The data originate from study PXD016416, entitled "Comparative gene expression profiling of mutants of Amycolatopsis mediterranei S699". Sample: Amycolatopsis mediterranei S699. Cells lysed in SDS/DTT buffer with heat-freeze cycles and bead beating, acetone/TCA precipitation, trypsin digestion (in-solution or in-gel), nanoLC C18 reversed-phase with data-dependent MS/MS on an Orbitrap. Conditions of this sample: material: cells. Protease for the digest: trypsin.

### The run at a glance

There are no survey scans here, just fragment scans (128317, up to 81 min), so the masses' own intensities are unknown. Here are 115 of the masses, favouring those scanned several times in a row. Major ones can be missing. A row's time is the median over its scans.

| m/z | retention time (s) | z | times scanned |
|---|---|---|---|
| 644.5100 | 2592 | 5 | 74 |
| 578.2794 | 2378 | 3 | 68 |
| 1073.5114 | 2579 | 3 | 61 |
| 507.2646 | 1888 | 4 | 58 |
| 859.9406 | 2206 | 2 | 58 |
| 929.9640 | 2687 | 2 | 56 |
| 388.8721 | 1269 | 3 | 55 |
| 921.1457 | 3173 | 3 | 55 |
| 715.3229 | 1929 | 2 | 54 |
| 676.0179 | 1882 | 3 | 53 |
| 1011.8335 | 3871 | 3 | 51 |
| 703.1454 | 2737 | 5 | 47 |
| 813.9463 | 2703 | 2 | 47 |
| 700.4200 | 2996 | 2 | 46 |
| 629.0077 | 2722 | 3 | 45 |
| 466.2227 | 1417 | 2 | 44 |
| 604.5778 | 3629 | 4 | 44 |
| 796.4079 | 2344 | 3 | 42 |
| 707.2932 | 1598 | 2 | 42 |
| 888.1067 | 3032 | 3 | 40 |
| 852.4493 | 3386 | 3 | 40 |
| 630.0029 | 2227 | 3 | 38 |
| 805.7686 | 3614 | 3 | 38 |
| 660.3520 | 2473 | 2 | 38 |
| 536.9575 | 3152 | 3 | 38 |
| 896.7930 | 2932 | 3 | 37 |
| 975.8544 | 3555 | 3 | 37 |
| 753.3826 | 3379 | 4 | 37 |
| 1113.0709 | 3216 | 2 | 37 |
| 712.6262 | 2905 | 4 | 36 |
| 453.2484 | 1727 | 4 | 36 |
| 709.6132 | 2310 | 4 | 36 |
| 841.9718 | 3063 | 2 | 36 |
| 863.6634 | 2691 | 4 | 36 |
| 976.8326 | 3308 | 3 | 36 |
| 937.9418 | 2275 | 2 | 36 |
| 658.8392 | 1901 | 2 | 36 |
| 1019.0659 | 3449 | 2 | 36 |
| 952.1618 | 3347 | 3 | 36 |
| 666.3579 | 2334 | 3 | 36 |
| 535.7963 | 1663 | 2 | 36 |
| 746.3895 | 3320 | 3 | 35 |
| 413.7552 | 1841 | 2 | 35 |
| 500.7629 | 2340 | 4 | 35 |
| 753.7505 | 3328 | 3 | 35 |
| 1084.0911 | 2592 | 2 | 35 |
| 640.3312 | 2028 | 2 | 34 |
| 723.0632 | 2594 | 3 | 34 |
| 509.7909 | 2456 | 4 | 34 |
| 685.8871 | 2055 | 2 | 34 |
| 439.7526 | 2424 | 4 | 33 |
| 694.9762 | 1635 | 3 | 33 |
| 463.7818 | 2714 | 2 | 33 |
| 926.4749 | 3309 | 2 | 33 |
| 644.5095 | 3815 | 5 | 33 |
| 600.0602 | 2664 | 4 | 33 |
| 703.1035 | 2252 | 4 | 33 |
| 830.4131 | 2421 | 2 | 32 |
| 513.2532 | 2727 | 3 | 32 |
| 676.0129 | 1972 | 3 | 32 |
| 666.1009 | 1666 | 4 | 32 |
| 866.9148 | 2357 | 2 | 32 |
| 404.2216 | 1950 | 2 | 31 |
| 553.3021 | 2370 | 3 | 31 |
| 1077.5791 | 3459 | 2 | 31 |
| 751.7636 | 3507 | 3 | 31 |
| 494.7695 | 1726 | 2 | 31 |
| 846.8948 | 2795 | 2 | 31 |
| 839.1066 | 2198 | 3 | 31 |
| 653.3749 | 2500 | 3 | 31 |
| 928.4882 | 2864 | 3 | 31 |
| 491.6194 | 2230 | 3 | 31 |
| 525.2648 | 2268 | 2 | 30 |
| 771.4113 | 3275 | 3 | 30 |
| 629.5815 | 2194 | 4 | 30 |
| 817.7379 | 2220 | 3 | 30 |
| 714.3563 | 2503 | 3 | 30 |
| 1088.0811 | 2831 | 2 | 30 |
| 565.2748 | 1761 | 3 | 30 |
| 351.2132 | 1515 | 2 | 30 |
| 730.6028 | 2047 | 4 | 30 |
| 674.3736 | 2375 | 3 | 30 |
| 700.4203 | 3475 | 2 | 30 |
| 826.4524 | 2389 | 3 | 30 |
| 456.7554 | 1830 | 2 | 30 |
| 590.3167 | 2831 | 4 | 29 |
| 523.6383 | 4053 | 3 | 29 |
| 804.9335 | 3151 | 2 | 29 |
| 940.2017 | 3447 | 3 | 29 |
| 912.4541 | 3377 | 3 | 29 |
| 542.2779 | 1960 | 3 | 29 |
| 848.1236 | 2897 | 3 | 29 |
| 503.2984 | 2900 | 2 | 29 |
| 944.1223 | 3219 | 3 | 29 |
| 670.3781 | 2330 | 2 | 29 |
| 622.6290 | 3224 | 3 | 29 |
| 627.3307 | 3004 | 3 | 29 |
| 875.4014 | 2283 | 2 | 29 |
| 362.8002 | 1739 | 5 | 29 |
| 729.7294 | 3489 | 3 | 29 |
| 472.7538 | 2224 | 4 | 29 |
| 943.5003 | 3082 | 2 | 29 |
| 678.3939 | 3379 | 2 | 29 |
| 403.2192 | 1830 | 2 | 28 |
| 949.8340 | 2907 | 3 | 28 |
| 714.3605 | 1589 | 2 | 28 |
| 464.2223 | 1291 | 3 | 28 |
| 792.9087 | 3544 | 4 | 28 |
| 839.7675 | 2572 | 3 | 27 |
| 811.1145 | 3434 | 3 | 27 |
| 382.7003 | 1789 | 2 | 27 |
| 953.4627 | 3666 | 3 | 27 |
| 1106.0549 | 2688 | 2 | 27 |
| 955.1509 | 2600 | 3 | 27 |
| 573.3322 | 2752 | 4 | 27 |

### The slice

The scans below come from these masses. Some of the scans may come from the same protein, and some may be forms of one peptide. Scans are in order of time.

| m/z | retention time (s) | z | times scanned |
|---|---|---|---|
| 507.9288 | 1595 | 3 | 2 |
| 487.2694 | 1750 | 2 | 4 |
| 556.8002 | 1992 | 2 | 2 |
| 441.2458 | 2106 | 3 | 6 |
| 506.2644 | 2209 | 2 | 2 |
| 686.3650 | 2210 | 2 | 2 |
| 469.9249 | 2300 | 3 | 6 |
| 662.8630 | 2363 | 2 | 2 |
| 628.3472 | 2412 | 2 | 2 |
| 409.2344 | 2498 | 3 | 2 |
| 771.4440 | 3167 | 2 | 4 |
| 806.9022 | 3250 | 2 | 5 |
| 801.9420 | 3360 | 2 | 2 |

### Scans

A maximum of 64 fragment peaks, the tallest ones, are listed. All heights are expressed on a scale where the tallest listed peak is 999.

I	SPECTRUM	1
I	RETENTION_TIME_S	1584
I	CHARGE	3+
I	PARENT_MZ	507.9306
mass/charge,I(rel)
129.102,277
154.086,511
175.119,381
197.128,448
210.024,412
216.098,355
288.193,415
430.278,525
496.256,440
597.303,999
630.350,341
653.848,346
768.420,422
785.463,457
Annotation: y_1 = 175.119, b_3 = 216.098, y_4 = 430.278, y_9++ = 496.256, y_11++ = 597.303, y_6 = 630.350, y_12++ = 653.848
Peptide call: GGTLTTHSHAELAAR 0.90

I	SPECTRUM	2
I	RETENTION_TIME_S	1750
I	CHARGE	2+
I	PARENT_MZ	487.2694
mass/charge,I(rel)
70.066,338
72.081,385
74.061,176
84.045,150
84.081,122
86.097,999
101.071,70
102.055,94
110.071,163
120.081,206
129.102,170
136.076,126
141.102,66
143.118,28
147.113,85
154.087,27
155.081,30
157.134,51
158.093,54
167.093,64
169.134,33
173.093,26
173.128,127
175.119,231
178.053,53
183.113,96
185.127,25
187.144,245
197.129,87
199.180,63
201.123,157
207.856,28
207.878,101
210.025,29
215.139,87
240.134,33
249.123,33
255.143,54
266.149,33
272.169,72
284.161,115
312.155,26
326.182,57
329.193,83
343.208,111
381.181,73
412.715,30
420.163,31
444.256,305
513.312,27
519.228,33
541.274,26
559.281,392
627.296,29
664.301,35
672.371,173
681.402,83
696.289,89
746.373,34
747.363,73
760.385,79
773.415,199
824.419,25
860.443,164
Annotation: imm P = 70.066, imm T = 74.061, imm L/I = 86.097, y_1-NH3 = 158.093, a_2 = 173.128, y_1 = 175.119, b_2-H2O = 183.113, internal TL-CO = 187.144, internal TL-H2O = 197.129, b_2 = 201.123, internal TL = 215.139, b_3-H2O = 284.161, y_3-NH3 = 326.182, y_3 = 343.208, y_4 = 444.256, y_5-H2O = 541.274, y_5 = 559.281, y_6 = 672.371, y_7 = 773.415, y_8 = 860.443
Peptide call: LSTLDTPAR 0.99

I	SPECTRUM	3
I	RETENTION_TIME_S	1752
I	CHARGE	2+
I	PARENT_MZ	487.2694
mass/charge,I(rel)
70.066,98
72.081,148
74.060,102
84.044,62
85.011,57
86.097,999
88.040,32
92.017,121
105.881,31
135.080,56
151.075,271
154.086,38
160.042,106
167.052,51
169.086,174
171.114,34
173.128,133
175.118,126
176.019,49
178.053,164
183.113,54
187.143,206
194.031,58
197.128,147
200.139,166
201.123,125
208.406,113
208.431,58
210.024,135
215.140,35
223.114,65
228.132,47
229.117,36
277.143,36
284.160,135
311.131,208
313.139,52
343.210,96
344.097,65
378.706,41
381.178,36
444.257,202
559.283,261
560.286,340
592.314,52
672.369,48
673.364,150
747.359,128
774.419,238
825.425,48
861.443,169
Same precursor as scan 2 and at about the same time. Shared peaks include scan 2's b_2, y_1, y_3, y_4, y_5 and y_6.
Annotation: imm P = 70.066, imm T = 74.060, imm L/I = 86.097, imm D = 88.040, a_2 = 173.128, y_1 = 175.118, b_2-H2O = 183.113, b_2 = 201.123, b_3-H2O = 284.160, y_3 = 343.210, y_4 = 444.257, y_5 = 559.283, y_6 = 672.369
Peptide call: LSTLDTPAR 0.99

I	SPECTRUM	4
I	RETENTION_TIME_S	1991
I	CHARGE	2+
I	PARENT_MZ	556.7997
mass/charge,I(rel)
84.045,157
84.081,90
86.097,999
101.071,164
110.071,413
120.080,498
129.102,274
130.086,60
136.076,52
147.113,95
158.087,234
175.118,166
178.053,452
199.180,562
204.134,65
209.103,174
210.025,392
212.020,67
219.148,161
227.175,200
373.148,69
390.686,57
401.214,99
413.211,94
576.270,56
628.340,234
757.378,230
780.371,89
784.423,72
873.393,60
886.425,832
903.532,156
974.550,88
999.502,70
Annotation: imm E-H2O = 84.045, imm L/I = 86.097, y_1 = 175.118, a_2 = 199.180, b_2 = 227.175, y_3 = 401.214, y_5 = 628.340, y_6 = 757.378, y_7 = 886.425, y_8 = 999.502
Peptide call: IIEEINPER 0.99

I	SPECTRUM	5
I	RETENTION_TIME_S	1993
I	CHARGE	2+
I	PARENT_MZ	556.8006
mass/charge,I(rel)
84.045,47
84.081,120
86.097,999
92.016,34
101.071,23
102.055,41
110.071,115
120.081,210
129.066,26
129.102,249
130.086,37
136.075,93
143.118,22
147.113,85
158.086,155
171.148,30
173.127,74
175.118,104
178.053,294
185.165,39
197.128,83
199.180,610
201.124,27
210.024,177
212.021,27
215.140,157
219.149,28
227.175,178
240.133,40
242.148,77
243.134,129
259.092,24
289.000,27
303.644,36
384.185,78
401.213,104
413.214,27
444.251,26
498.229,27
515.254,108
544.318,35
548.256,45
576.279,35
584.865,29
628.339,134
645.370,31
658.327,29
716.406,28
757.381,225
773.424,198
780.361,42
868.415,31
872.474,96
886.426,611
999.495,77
Same precursor as scan 4 and at about the same time. The peaks in common include scan 4's b_2, y_1, y_3, y_5, y_6 and y_7.
Annotation: imm E-H2O = 84.045, imm L/I = 86.097, imm E = 102.055, y_1 = 175.118, a_2 = 199.180, internal IE-CO = 215.140, b_2 = 227.175, internal IE = 243.134, internal EE = 259.092, y_3-NH3 = 384.185, y_3 = 401.213, y_4-NH3 = 498.229, y_4 = 515.254, y_5 = 628.339, y_6 = 757.381, y_7-H2O = 868.415, y_7 = 886.426
Peptide call: IIEEINPER 0.99

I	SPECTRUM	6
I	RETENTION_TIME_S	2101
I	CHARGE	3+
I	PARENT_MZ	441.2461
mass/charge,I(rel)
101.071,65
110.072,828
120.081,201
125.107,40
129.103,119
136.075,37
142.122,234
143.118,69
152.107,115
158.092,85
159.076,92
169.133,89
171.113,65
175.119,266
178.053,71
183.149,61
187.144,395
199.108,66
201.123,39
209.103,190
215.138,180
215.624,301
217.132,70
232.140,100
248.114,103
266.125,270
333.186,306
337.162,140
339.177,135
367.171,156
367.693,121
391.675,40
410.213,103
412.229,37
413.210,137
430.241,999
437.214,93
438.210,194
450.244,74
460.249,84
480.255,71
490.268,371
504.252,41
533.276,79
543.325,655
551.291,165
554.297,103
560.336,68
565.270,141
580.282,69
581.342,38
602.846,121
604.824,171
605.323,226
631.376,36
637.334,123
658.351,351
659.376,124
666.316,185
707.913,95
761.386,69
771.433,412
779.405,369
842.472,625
Annotation: imm H = 110.072, y_1-NH3 = 158.092, internal TG = 159.076, internal PT-CO = 171.113, y_1 = 175.119, a_2 = 187.144, internal PT = 199.108, internal AH = 209.103, b_2 = 215.138, y_4++ = 215.624, y_2 = 232.140, internal GAH = 266.125, y_3 = 333.186, internal GAHA = 337.162, internal TGAH = 367.171, y_4-H2O = 412.229, y_4-NH3 = 413.210, y_4 = 430.241, internal HALD = 437.214, b_5 = 480.255, y_9++ = 490.268, y_5 = 543.325, b_6 = 551.291, y_11++ = 554.297, y_12++ = 604.824, y_12++ isotope = 605.323, y_6 = 658.351, b_8-H2O = 761.386, y_7 = 771.433, b_8 = 779.405, y_8 = 842.472
Peptide call: LTGAHALDLPTGR 0.99

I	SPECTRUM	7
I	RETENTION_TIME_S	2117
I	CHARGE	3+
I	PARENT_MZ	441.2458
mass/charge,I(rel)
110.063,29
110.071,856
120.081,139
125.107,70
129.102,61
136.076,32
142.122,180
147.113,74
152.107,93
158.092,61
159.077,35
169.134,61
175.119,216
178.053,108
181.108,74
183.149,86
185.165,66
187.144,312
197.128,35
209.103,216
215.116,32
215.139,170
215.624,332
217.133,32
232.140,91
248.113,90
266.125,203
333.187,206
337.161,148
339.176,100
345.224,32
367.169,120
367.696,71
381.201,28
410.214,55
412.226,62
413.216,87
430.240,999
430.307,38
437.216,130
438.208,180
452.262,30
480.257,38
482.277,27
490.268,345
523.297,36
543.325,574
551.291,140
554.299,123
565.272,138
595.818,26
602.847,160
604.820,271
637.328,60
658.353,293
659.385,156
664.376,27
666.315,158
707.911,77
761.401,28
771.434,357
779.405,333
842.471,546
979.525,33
Same precursor as scan 6 and at about the same time. Shared peaks include that scan's y_4++, y_5, y_6, y_7, y_8, y_9++, y_11++ and y_12++.
Annotation: imm H = 110.071, y_1-NH3 = 158.092, internal TG = 159.077, y_1 = 175.119, internal AH-CO = 181.108, a_2 = 187.144, b_2-H2O = 197.128, internal AH = 209.103, y_2-NH3 = 215.116, b_2 = 215.139, y_4++ = 215.624, y_2 = 232.140, internal GAH = 266.125, y_3 = 333.187, internal GAHA = 337.161, internal TGAH = 367.169, b_8-H2O++ = 381.201, y_4-H2O = 412.226, y_4-NH3 = 413.216, y_4 = 430.240, internal HALD = 437.216, a_5 = 452.262, b_5 = 480.257, y_9++ = 490.268, a_6 = 523.297, y_5 = 543.325, b_6 = 551.291, y_11++ = 554.299, y_12-H2O++ = 595.818, y_12++ = 604.820, y_6 = 658.353, b_7 = 664.376, y_7 = 771.434, b_8 = 779.405, y_8 = 842.471, y_9 = 979.525
Peptide call: LTGAHALDLPTGR 0.99

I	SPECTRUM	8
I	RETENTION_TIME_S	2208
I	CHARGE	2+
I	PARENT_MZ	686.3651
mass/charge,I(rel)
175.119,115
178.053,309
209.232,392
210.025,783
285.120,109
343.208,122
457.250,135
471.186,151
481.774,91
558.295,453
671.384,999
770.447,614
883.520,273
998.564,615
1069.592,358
Annotation: y_1 = 175.119, b_4-H2O = 285.120, y_3 = 343.208, y_4 = 457.250, b_6-H2O = 471.186, y_5 = 558.295, y_6 = 671.384, y_7 = 770.447, y_8 = 883.520, y_9 = 998.564, y_10 = 1069.592
Peptide call: SGGTADLVLTNPAR 0.99

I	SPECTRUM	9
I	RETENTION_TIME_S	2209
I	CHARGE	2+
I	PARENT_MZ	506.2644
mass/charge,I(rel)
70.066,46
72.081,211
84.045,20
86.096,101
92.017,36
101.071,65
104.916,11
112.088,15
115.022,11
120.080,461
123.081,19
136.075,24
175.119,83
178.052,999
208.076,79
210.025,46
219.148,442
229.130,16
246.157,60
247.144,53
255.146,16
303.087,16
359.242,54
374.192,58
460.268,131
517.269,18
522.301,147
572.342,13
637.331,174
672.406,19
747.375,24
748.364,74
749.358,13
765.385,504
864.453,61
Annotation: imm V = 72.081, imm Q-NH3 = 84.045, imm L/I = 86.096, imm Q = 101.071, imm R-NH3 = 112.088, imm F = 120.080, imm Y = 136.075, y_1 = 175.119, a_2 = 219.148, b_2-H2O = 229.130, y_2 = 246.157, b_2 = 247.144, y_3 = 359.242, y_6-H2O++ = 374.192, y_4 = 522.301, y_5 = 637.331, y_6-H2O = 747.375, b_6-H2O = 748.364, b_6-NH3 = 749.358, y_6 = 765.385, y_7 = 864.453
Peptide call: FVQDYLAR 0.90

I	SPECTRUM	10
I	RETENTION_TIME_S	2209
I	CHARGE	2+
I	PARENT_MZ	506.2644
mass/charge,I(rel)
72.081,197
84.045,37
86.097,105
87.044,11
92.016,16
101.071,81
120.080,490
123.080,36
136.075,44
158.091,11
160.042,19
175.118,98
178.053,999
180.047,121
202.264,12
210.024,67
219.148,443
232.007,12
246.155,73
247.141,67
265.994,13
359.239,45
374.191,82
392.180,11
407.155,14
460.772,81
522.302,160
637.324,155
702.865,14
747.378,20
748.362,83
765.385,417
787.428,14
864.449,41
Same precursor as scan 9 and at about the same time. The peaks in common include scan 9's b_2, y_1, y_2, y_3, y_4, y_5, y_6 and y_7.
Annotation: imm V = 72.081, imm Q-NH3 = 84.045, imm L/I = 86.097, imm Q = 101.071, imm F = 120.080, imm Y = 136.075, y_1-NH3 = 158.091, y_1 = 175.118, a_2 = 219.148, y_2 = 246.155, b_2 = 247.141, y_3 = 359.239, y_6-H2O++ = 374.191, internal DYL = 392.180, internal QDY = 407.155, y_4 = 522.302, y_5 = 637.324, y_6-H2O = 747.378, b_6-H2O = 748.362, y_6 = 765.385, y_7 = 864.449
Peptide call: FVQDYLAR 0.90

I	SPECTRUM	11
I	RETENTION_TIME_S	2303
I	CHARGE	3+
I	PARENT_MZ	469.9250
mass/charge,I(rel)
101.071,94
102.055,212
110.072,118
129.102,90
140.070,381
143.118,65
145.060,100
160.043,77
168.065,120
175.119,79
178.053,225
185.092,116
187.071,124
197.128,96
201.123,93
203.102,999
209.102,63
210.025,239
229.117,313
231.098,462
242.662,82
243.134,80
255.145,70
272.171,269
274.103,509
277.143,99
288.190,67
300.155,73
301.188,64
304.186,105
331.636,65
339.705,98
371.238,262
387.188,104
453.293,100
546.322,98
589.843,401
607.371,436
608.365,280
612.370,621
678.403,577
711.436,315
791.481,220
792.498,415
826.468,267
Annotation: imm E = 102.055, imm H = 110.072, y_1 = 175.119, a_2 = 203.102, b_2 = 231.098, y_2-NH3 = 255.145, y_2 = 272.171, internal ESG = 274.103, internal GEL = 300.155, y_5++ = 304.186, y_6++ = 339.705, y_3 = 371.238, internal SGEL = 387.188, y_5 = 607.371, y_6 = 678.403, y_7 = 791.481
Peptide call: TESGELIAHVVPR 0.99

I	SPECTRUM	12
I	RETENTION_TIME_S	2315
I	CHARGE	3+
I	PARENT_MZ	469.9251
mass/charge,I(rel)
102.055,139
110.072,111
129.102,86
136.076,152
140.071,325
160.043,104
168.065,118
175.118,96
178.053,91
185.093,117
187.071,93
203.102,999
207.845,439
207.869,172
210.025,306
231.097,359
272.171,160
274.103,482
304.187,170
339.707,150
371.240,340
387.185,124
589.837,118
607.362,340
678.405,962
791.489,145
The same precursor as scan 11 and at about the same time. The peaks in common include scan 11's y_1, y_2, y_3, y_5, y_5++, y_6, y_6++ and y_7.
Annotation: imm E = 102.055, imm H = 110.072, y_1 = 175.118, internal GE = 187.071, a_2 = 203.102, b_2 = 231.097, y_2 = 272.171, internal ESG = 274.103, y_5++ = 304.187, y_6++ = 339.707, y_3 = 371.240, internal SGEL = 387.185, y_5 = 607.362, y_6 = 678.405, y_7 = 791.489
Peptide call: TESGELIAHVVPR 0.99

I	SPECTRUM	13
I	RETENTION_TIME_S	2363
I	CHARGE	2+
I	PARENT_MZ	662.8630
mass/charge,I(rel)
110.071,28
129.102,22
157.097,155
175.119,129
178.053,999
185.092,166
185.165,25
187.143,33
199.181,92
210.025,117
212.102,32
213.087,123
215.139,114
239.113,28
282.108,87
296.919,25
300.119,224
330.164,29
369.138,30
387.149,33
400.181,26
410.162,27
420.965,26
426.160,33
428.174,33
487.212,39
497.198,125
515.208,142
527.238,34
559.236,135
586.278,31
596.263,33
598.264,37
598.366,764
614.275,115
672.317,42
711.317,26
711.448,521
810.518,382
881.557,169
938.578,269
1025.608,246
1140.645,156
Annotation: a_2 = 157.097, y_1 = 175.119, b_2 = 185.092, internal PD = 213.087, b_3-H2O = 282.108, b_3 = 300.119, b_4-H2O = 369.138, b_4 = 387.149, b_5-H2O = 426.160, internal PDSGA = 428.174, a_6 = 487.212, b_6-H2O = 497.198, b_6 = 515.208, b_7-H2O = 596.263, y_6 = 598.366, b_7 = 614.275, y_7 = 711.448, y_8 = 810.518, y_9 = 881.557, y_10 = 938.578, y_11 = 1025.608, y_12 = 1140.645
Peptide call: SPDSGAVLPAAALR 0.99

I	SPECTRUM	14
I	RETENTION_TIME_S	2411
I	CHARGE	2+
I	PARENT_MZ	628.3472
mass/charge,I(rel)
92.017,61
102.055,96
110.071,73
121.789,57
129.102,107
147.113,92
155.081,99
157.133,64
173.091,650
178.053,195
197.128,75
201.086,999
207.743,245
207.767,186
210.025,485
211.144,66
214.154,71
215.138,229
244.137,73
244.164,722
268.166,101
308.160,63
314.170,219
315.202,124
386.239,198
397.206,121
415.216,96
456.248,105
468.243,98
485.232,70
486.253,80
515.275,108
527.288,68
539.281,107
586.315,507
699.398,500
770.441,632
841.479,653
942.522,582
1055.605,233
Annotation: imm E = 102.055, y_1-H2O = 129.102, y_1 = 147.113, a_2 = 173.091, internal LT-H2O = 197.128, b_2 = 201.086, internal LT = 215.138, y_2 = 244.164, b_3 = 314.170, y_3 = 315.202, y_4 = 386.239, b_4-H2O = 397.206, b_4 = 415.216, b_5-H2O = 468.243, b_5 = 486.253, y_5 = 515.275, b_6-H2O = 539.281, y_6 = 586.315, y_7 = 699.398, y_8 = 770.441, y_9 = 841.479, y_10 = 942.522, y_11 = 1055.605
Peptide call: AELTAAIAEAAPK 0.99

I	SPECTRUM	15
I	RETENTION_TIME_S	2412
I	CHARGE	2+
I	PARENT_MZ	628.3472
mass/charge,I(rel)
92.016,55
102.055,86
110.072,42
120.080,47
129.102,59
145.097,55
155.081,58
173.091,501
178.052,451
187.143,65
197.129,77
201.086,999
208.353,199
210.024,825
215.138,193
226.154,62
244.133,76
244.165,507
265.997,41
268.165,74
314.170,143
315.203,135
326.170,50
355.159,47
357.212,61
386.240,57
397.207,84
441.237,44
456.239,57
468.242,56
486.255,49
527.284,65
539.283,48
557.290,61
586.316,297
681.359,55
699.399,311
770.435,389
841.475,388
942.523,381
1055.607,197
Same precursor as scan 14 and at about the same time. The peaks in common include scan 14's y_3, y_4, y_6, y_7, y_8, y_9, y_10 and y_11.
Annotation: imm E = 102.055, y_1-H2O = 129.102, a_2 = 173.091, internal LT-CO = 187.143, internal LT-H2O = 197.129, b_2 = 201.086, internal LT = 215.138, y_2-H2O = 226.154, y_2 = 244.165, b_3 = 314.170, y_3 = 315.203, internal LTAA = 357.212, y_4 = 386.240, b_4-H2O = 397.207, b_5-H2O = 468.242, b_5 = 486.255, b_6-H2O = 539.283, b_6 = 557.290, y_6 = 586.316, y_7 = 699.399, y_8 = 770.435, y_9 = 841.475, y_10 = 942.523, y_11 = 1055.607
Peptide call: AELTAAIAEAAPK 0.99

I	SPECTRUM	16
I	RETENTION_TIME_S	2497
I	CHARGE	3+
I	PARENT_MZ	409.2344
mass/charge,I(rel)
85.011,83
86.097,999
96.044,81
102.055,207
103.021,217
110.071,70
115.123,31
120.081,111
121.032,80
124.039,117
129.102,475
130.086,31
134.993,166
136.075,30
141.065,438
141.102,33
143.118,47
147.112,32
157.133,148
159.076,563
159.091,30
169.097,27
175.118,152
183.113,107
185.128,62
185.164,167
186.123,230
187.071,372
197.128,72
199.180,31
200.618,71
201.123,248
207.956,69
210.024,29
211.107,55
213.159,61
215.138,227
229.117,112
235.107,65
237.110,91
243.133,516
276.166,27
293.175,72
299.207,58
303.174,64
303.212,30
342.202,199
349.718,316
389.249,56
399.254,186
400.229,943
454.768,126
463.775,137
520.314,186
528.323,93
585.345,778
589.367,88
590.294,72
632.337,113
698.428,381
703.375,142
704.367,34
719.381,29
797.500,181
Annotation: imm L/I = 86.097, imm E = 102.055, internal PA-CO = 141.102, a_2 = 159.076, internal PA = 169.097, y_1 = 175.118, internal VL-CO = 185.164, internal GK = 186.123, b_2 = 187.071, y_4++ = 200.618, internal EV-CO = 201.123, internal EV-H2O = 211.107, internal VL = 213.159, internal EL-CO = 215.138, internal EV = 229.117, internal EL = 243.133, y_6++ = 293.175, internal LGK = 299.207, y_3 = 303.174, internal LEV = 342.202, y_7++ = 349.718, y_8++ = 399.254, y_4 = 400.229, y_9-H2O++ = 454.768, y_9++ = 463.775, y_10++ = 520.314, y_5 = 528.323, y_6 = 585.345, y_7 = 698.428, y_8 = 797.500
Peptide call: GELEVLGKPAGR 0.99

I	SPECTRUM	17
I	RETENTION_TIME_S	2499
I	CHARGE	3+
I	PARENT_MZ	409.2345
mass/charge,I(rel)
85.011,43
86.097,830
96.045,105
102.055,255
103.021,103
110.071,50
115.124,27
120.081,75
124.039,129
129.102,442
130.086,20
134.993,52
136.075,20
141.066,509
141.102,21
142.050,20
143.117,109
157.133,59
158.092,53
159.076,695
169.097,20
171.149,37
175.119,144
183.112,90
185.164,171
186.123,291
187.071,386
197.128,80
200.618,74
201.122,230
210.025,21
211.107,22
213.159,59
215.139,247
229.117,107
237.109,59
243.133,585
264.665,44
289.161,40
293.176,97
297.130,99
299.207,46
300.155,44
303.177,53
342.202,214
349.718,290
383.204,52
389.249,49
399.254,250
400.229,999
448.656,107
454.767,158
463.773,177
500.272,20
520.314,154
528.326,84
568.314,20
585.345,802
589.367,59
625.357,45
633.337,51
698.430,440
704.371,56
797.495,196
The same precursor as scan 16 and at about the same time. Recurring here: that scan's y_6, y_6++, y_7, y_7++, y_8, y_8++, y_9++ and y_10++.
Annotation: imm L/I = 86.097, imm E = 102.055, internal PA-CO = 141.102, y_1-NH3 = 158.092, a_2 = 159.076, internal PA = 169.097, y_1 = 175.119, internal VL-CO = 185.164, internal GK = 186.123, b_2 = 187.071, y_4++ = 200.618, internal EV-CO = 201.122, internal EV-H2O = 211.107, internal VL = 213.159, internal EL-CO = 215.139, internal EV = 229.117, internal EL = 243.133, y_5++ = 264.665, y_6++ = 293.176, internal LGK = 299.207, b_3 = 300.155, y_3 = 303.177, internal LEV = 342.202, y_7++ = 349.718, y_4-NH3 = 383.204, y_8++ = 399.254, y_4 = 400.229, y_9-H2O++ = 454.767, y_9++ = 463.773, y_10++ = 520.314, y_5 = 528.326, y_6-NH3 = 568.314, y_6 = 585.345, y_7 = 698.430, y_8 = 797.495
Peptide call: GELEVLGKPAGR 0.99

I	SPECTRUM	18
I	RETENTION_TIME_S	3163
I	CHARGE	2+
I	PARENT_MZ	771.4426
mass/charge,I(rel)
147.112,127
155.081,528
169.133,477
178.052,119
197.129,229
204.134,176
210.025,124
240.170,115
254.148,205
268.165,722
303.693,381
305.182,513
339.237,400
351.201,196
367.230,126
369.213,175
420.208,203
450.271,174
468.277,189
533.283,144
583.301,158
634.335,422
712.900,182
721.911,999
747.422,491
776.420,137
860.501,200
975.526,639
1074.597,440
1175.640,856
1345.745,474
Annotation: y_1 = 147.112, internal PG = 155.081, a_2 = 169.133, b_2 = 197.129, y_2 = 204.134, b_3 = 254.148, internal PGL = 268.165, y_3 = 305.182, a_4 = 339.237, b_4 = 367.230, internal PGLT = 369.213, y_4 = 420.208, b_5-H2O = 450.271, b_5 = 468.277, y_5 = 533.283, internal PGLTVD = 583.301, y_6 = 634.335, y_14-H2O++ = 712.900, y_14++ = 721.911, y_7 = 747.422, y_8 = 860.501, y_9 = 975.526, y_10 = 1074.597, y_11 = 1175.640, y_13 = 1345.745
Peptide call: VPGLTVDILTLDTGK 0.99

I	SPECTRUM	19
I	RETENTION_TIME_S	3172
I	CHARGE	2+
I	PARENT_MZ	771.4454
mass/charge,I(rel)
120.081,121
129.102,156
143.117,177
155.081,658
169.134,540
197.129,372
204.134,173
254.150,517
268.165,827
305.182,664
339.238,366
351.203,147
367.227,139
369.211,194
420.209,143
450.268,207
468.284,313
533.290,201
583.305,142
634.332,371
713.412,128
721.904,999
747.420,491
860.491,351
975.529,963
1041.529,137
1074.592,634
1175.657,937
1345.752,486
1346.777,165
The same precursor as scan 18 and at about the same time. Recurring here: scan 18's y_5, y_6, y_7, y_9, y_10, y_11, y_13 and y_14++.
Annotation: y_1-H2O = 129.102, internal PG = 155.081, a_2 = 169.134, b_2 = 197.129, y_2 = 204.134, b_3 = 254.150, internal PGL = 268.165, y_3 = 305.182, a_4 = 339.238, b_4 = 367.227, internal PGLT = 369.211, y_4 = 420.209, b_5-H2O = 450.268, b_5 = 468.284, y_5 = 533.290, internal PGLTVD = 583.305, y_6 = 634.332, y_14++ = 721.904, y_7 = 747.420, y_9 = 975.529, y_10 = 1074.592, y_11 = 1175.657, y_13 = 1345.752
Peptide call: VPGLTVDILTLDTGK 0.99

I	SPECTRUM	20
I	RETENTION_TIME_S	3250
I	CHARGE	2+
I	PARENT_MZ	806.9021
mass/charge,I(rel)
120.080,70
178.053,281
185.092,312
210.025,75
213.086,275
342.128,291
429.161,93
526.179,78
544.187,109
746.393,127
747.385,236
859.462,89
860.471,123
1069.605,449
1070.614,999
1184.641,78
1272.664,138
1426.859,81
Annotation: a_2 = 185.092, b_2 = 213.086, b_3 = 342.128, b_4 = 429.161, b_5-H2O = 526.179, b_5 = 544.187, y_6 = 746.393, y_9 = 1069.605, y_10 = 1184.641
Peptide call: DPESDPLLNLTGWR 0.90

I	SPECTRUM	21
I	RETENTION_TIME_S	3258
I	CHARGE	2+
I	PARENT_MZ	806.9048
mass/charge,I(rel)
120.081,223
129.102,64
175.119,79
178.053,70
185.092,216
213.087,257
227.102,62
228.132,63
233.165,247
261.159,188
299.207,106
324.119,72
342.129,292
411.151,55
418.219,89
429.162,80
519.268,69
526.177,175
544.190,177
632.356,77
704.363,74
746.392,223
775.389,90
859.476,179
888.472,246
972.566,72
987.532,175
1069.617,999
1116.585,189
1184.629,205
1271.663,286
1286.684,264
The same precursor as scan 20 and at about the same time. Shared peaks include scan 20's b_2, b_3, b_4, b_5, y_6, y_9 and y_10.
Annotation: y_1 = 175.119, a_2 = 185.092, b_2 = 213.087, internal PE = 227.102, b_3-H2O = 324.119, b_3 = 342.129, b_4-H2O = 411.151, y_3 = 418.219, b_4 = 429.162, y_4 = 519.268, b_5-H2O = 526.177, b_5 = 544.190, y_5 = 632.356, y_6 = 746.392, y_7 = 859.476, y_8 = 972.566, y_9 = 1069.617, y_10 = 1184.629, y_11 = 1271.663
Peptide call: DPESDPLLNLTGWR 0.99
Likely co-fragmented peptide: LGGVGLEVLAEEVATR (2+), giving b_3 = 228.132, y_7 = 775.389, y_8 = 888.472, y_10 = 1116.585

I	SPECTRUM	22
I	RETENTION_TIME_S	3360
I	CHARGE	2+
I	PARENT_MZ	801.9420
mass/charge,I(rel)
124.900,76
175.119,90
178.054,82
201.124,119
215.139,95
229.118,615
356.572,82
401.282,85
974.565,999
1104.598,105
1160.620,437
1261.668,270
Annotation: y_1 = 175.119, a_2 = 201.124, internal LT = 215.139, b_2 = 229.118, y_3 = 401.282, y_8 = 974.565, y_10 = 1160.620, y_11 = 1261.668
Peptide call: VELTGEPTFLDLLR 0.90

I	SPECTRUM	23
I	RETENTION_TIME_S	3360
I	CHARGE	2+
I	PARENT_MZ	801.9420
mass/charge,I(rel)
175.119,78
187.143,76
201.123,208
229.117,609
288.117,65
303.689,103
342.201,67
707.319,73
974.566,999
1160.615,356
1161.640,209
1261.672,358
Same precursor as scan 22 and at about the same time. Recurring here: scan 22's b_2, y_1, y_8, y_10 and y_11.
Annotation: y_1 = 175.119, a_2 = 201.123, b_2 = 229.117, internal TGE = 288.117, b_3 = 342.201, y_8 = 974.566, y_10 = 1160.615, y_11 = 1261.672
Peptide call: VELTGEPTFLDLLR 0.90

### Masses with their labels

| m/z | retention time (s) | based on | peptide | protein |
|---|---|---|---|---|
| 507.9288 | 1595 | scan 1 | GGTLTTHSHAELAAR | Condensation domain-containing protein involved in non-ribosomal peptide synthesis (A0A9R0P1Z3) |
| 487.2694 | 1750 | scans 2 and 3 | LSTLDTPAR | Condensation domain-containing protein involved in non-ribosomal peptide synthesis (A0A9R0P1Z3) |
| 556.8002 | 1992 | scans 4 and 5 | IIEEINPER | Condensation domain-containing protein involved in non-ribosomal peptide synthesis (A0A9R0P1Z3) |
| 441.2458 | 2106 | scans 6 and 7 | LTGAHALDLPTGR | Condensation domain-containing protein involved in non-ribosomal peptide synthesis (A0A9R0P1Z3) |
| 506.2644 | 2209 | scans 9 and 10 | FVQDYLAR | Condensation domain-containing protein involved in non-ribosomal peptide synthesis (A0A9R0P1Z3) |
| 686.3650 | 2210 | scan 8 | SGGTADLVLTNPAR | Condensation domain-containing protein involved in non-ribosomal peptide synthesis (A0A9R0P1Z3) |
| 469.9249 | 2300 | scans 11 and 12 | TESGELIAHVVPR | Condensation domain-containing protein involved in non-ribosomal peptide synthesis (A0A9R0P1Z3) |
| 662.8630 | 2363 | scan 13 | SPDSGAVLPAAALR | Condensation domain-containing protein involved in non-ribosomal peptide synthesis (A0A9R0P1Z3) |
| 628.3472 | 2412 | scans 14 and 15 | AELTAAIAEAAPK | Condensation domain-containing protein involved in non-ribosomal peptide synthesis (A0A9R0P1Z3) |
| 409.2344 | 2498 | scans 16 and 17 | GELEVLGKPAGR | Condensation domain-containing protein involved in non-ribosomal peptide synthesis (A0A9R0P1Z3) |
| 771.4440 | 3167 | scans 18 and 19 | VPGLTVDILTLDTGK | Condensation domain-containing protein involved in non-ribosomal peptide synthesis (A0A9R0P1Z3) |
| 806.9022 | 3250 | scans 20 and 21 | DPESDPLLNLTGWR | Condensation domain-containing protein involved in non-ribosomal peptide synthesis (A0A9R0P1Z3) |
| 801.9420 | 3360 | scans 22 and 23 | VELTGEPTFLDLLR | Condensation domain-containing protein involved in non-ribosomal peptide synthesis (A0A9R0P1Z3) |

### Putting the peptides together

- Scans 1, 2, 3, 4, 5, 6, 7, 8, 9, 10, 11, 12, 13, 14, 15, 16, 17, 18, 19, 20, 21, 22 and 23: 13 peptides of Condensation domain-containing protein involved in non-ribosomal peptide synthesis (RAM_31965, A0A9R0P1Z3). These scans cover residues 238-250, 336-349, 369-377, 402-416, 568-580, 626-640, 683-705, 808-819, 850-862 and 876-911 of its 1437 residues.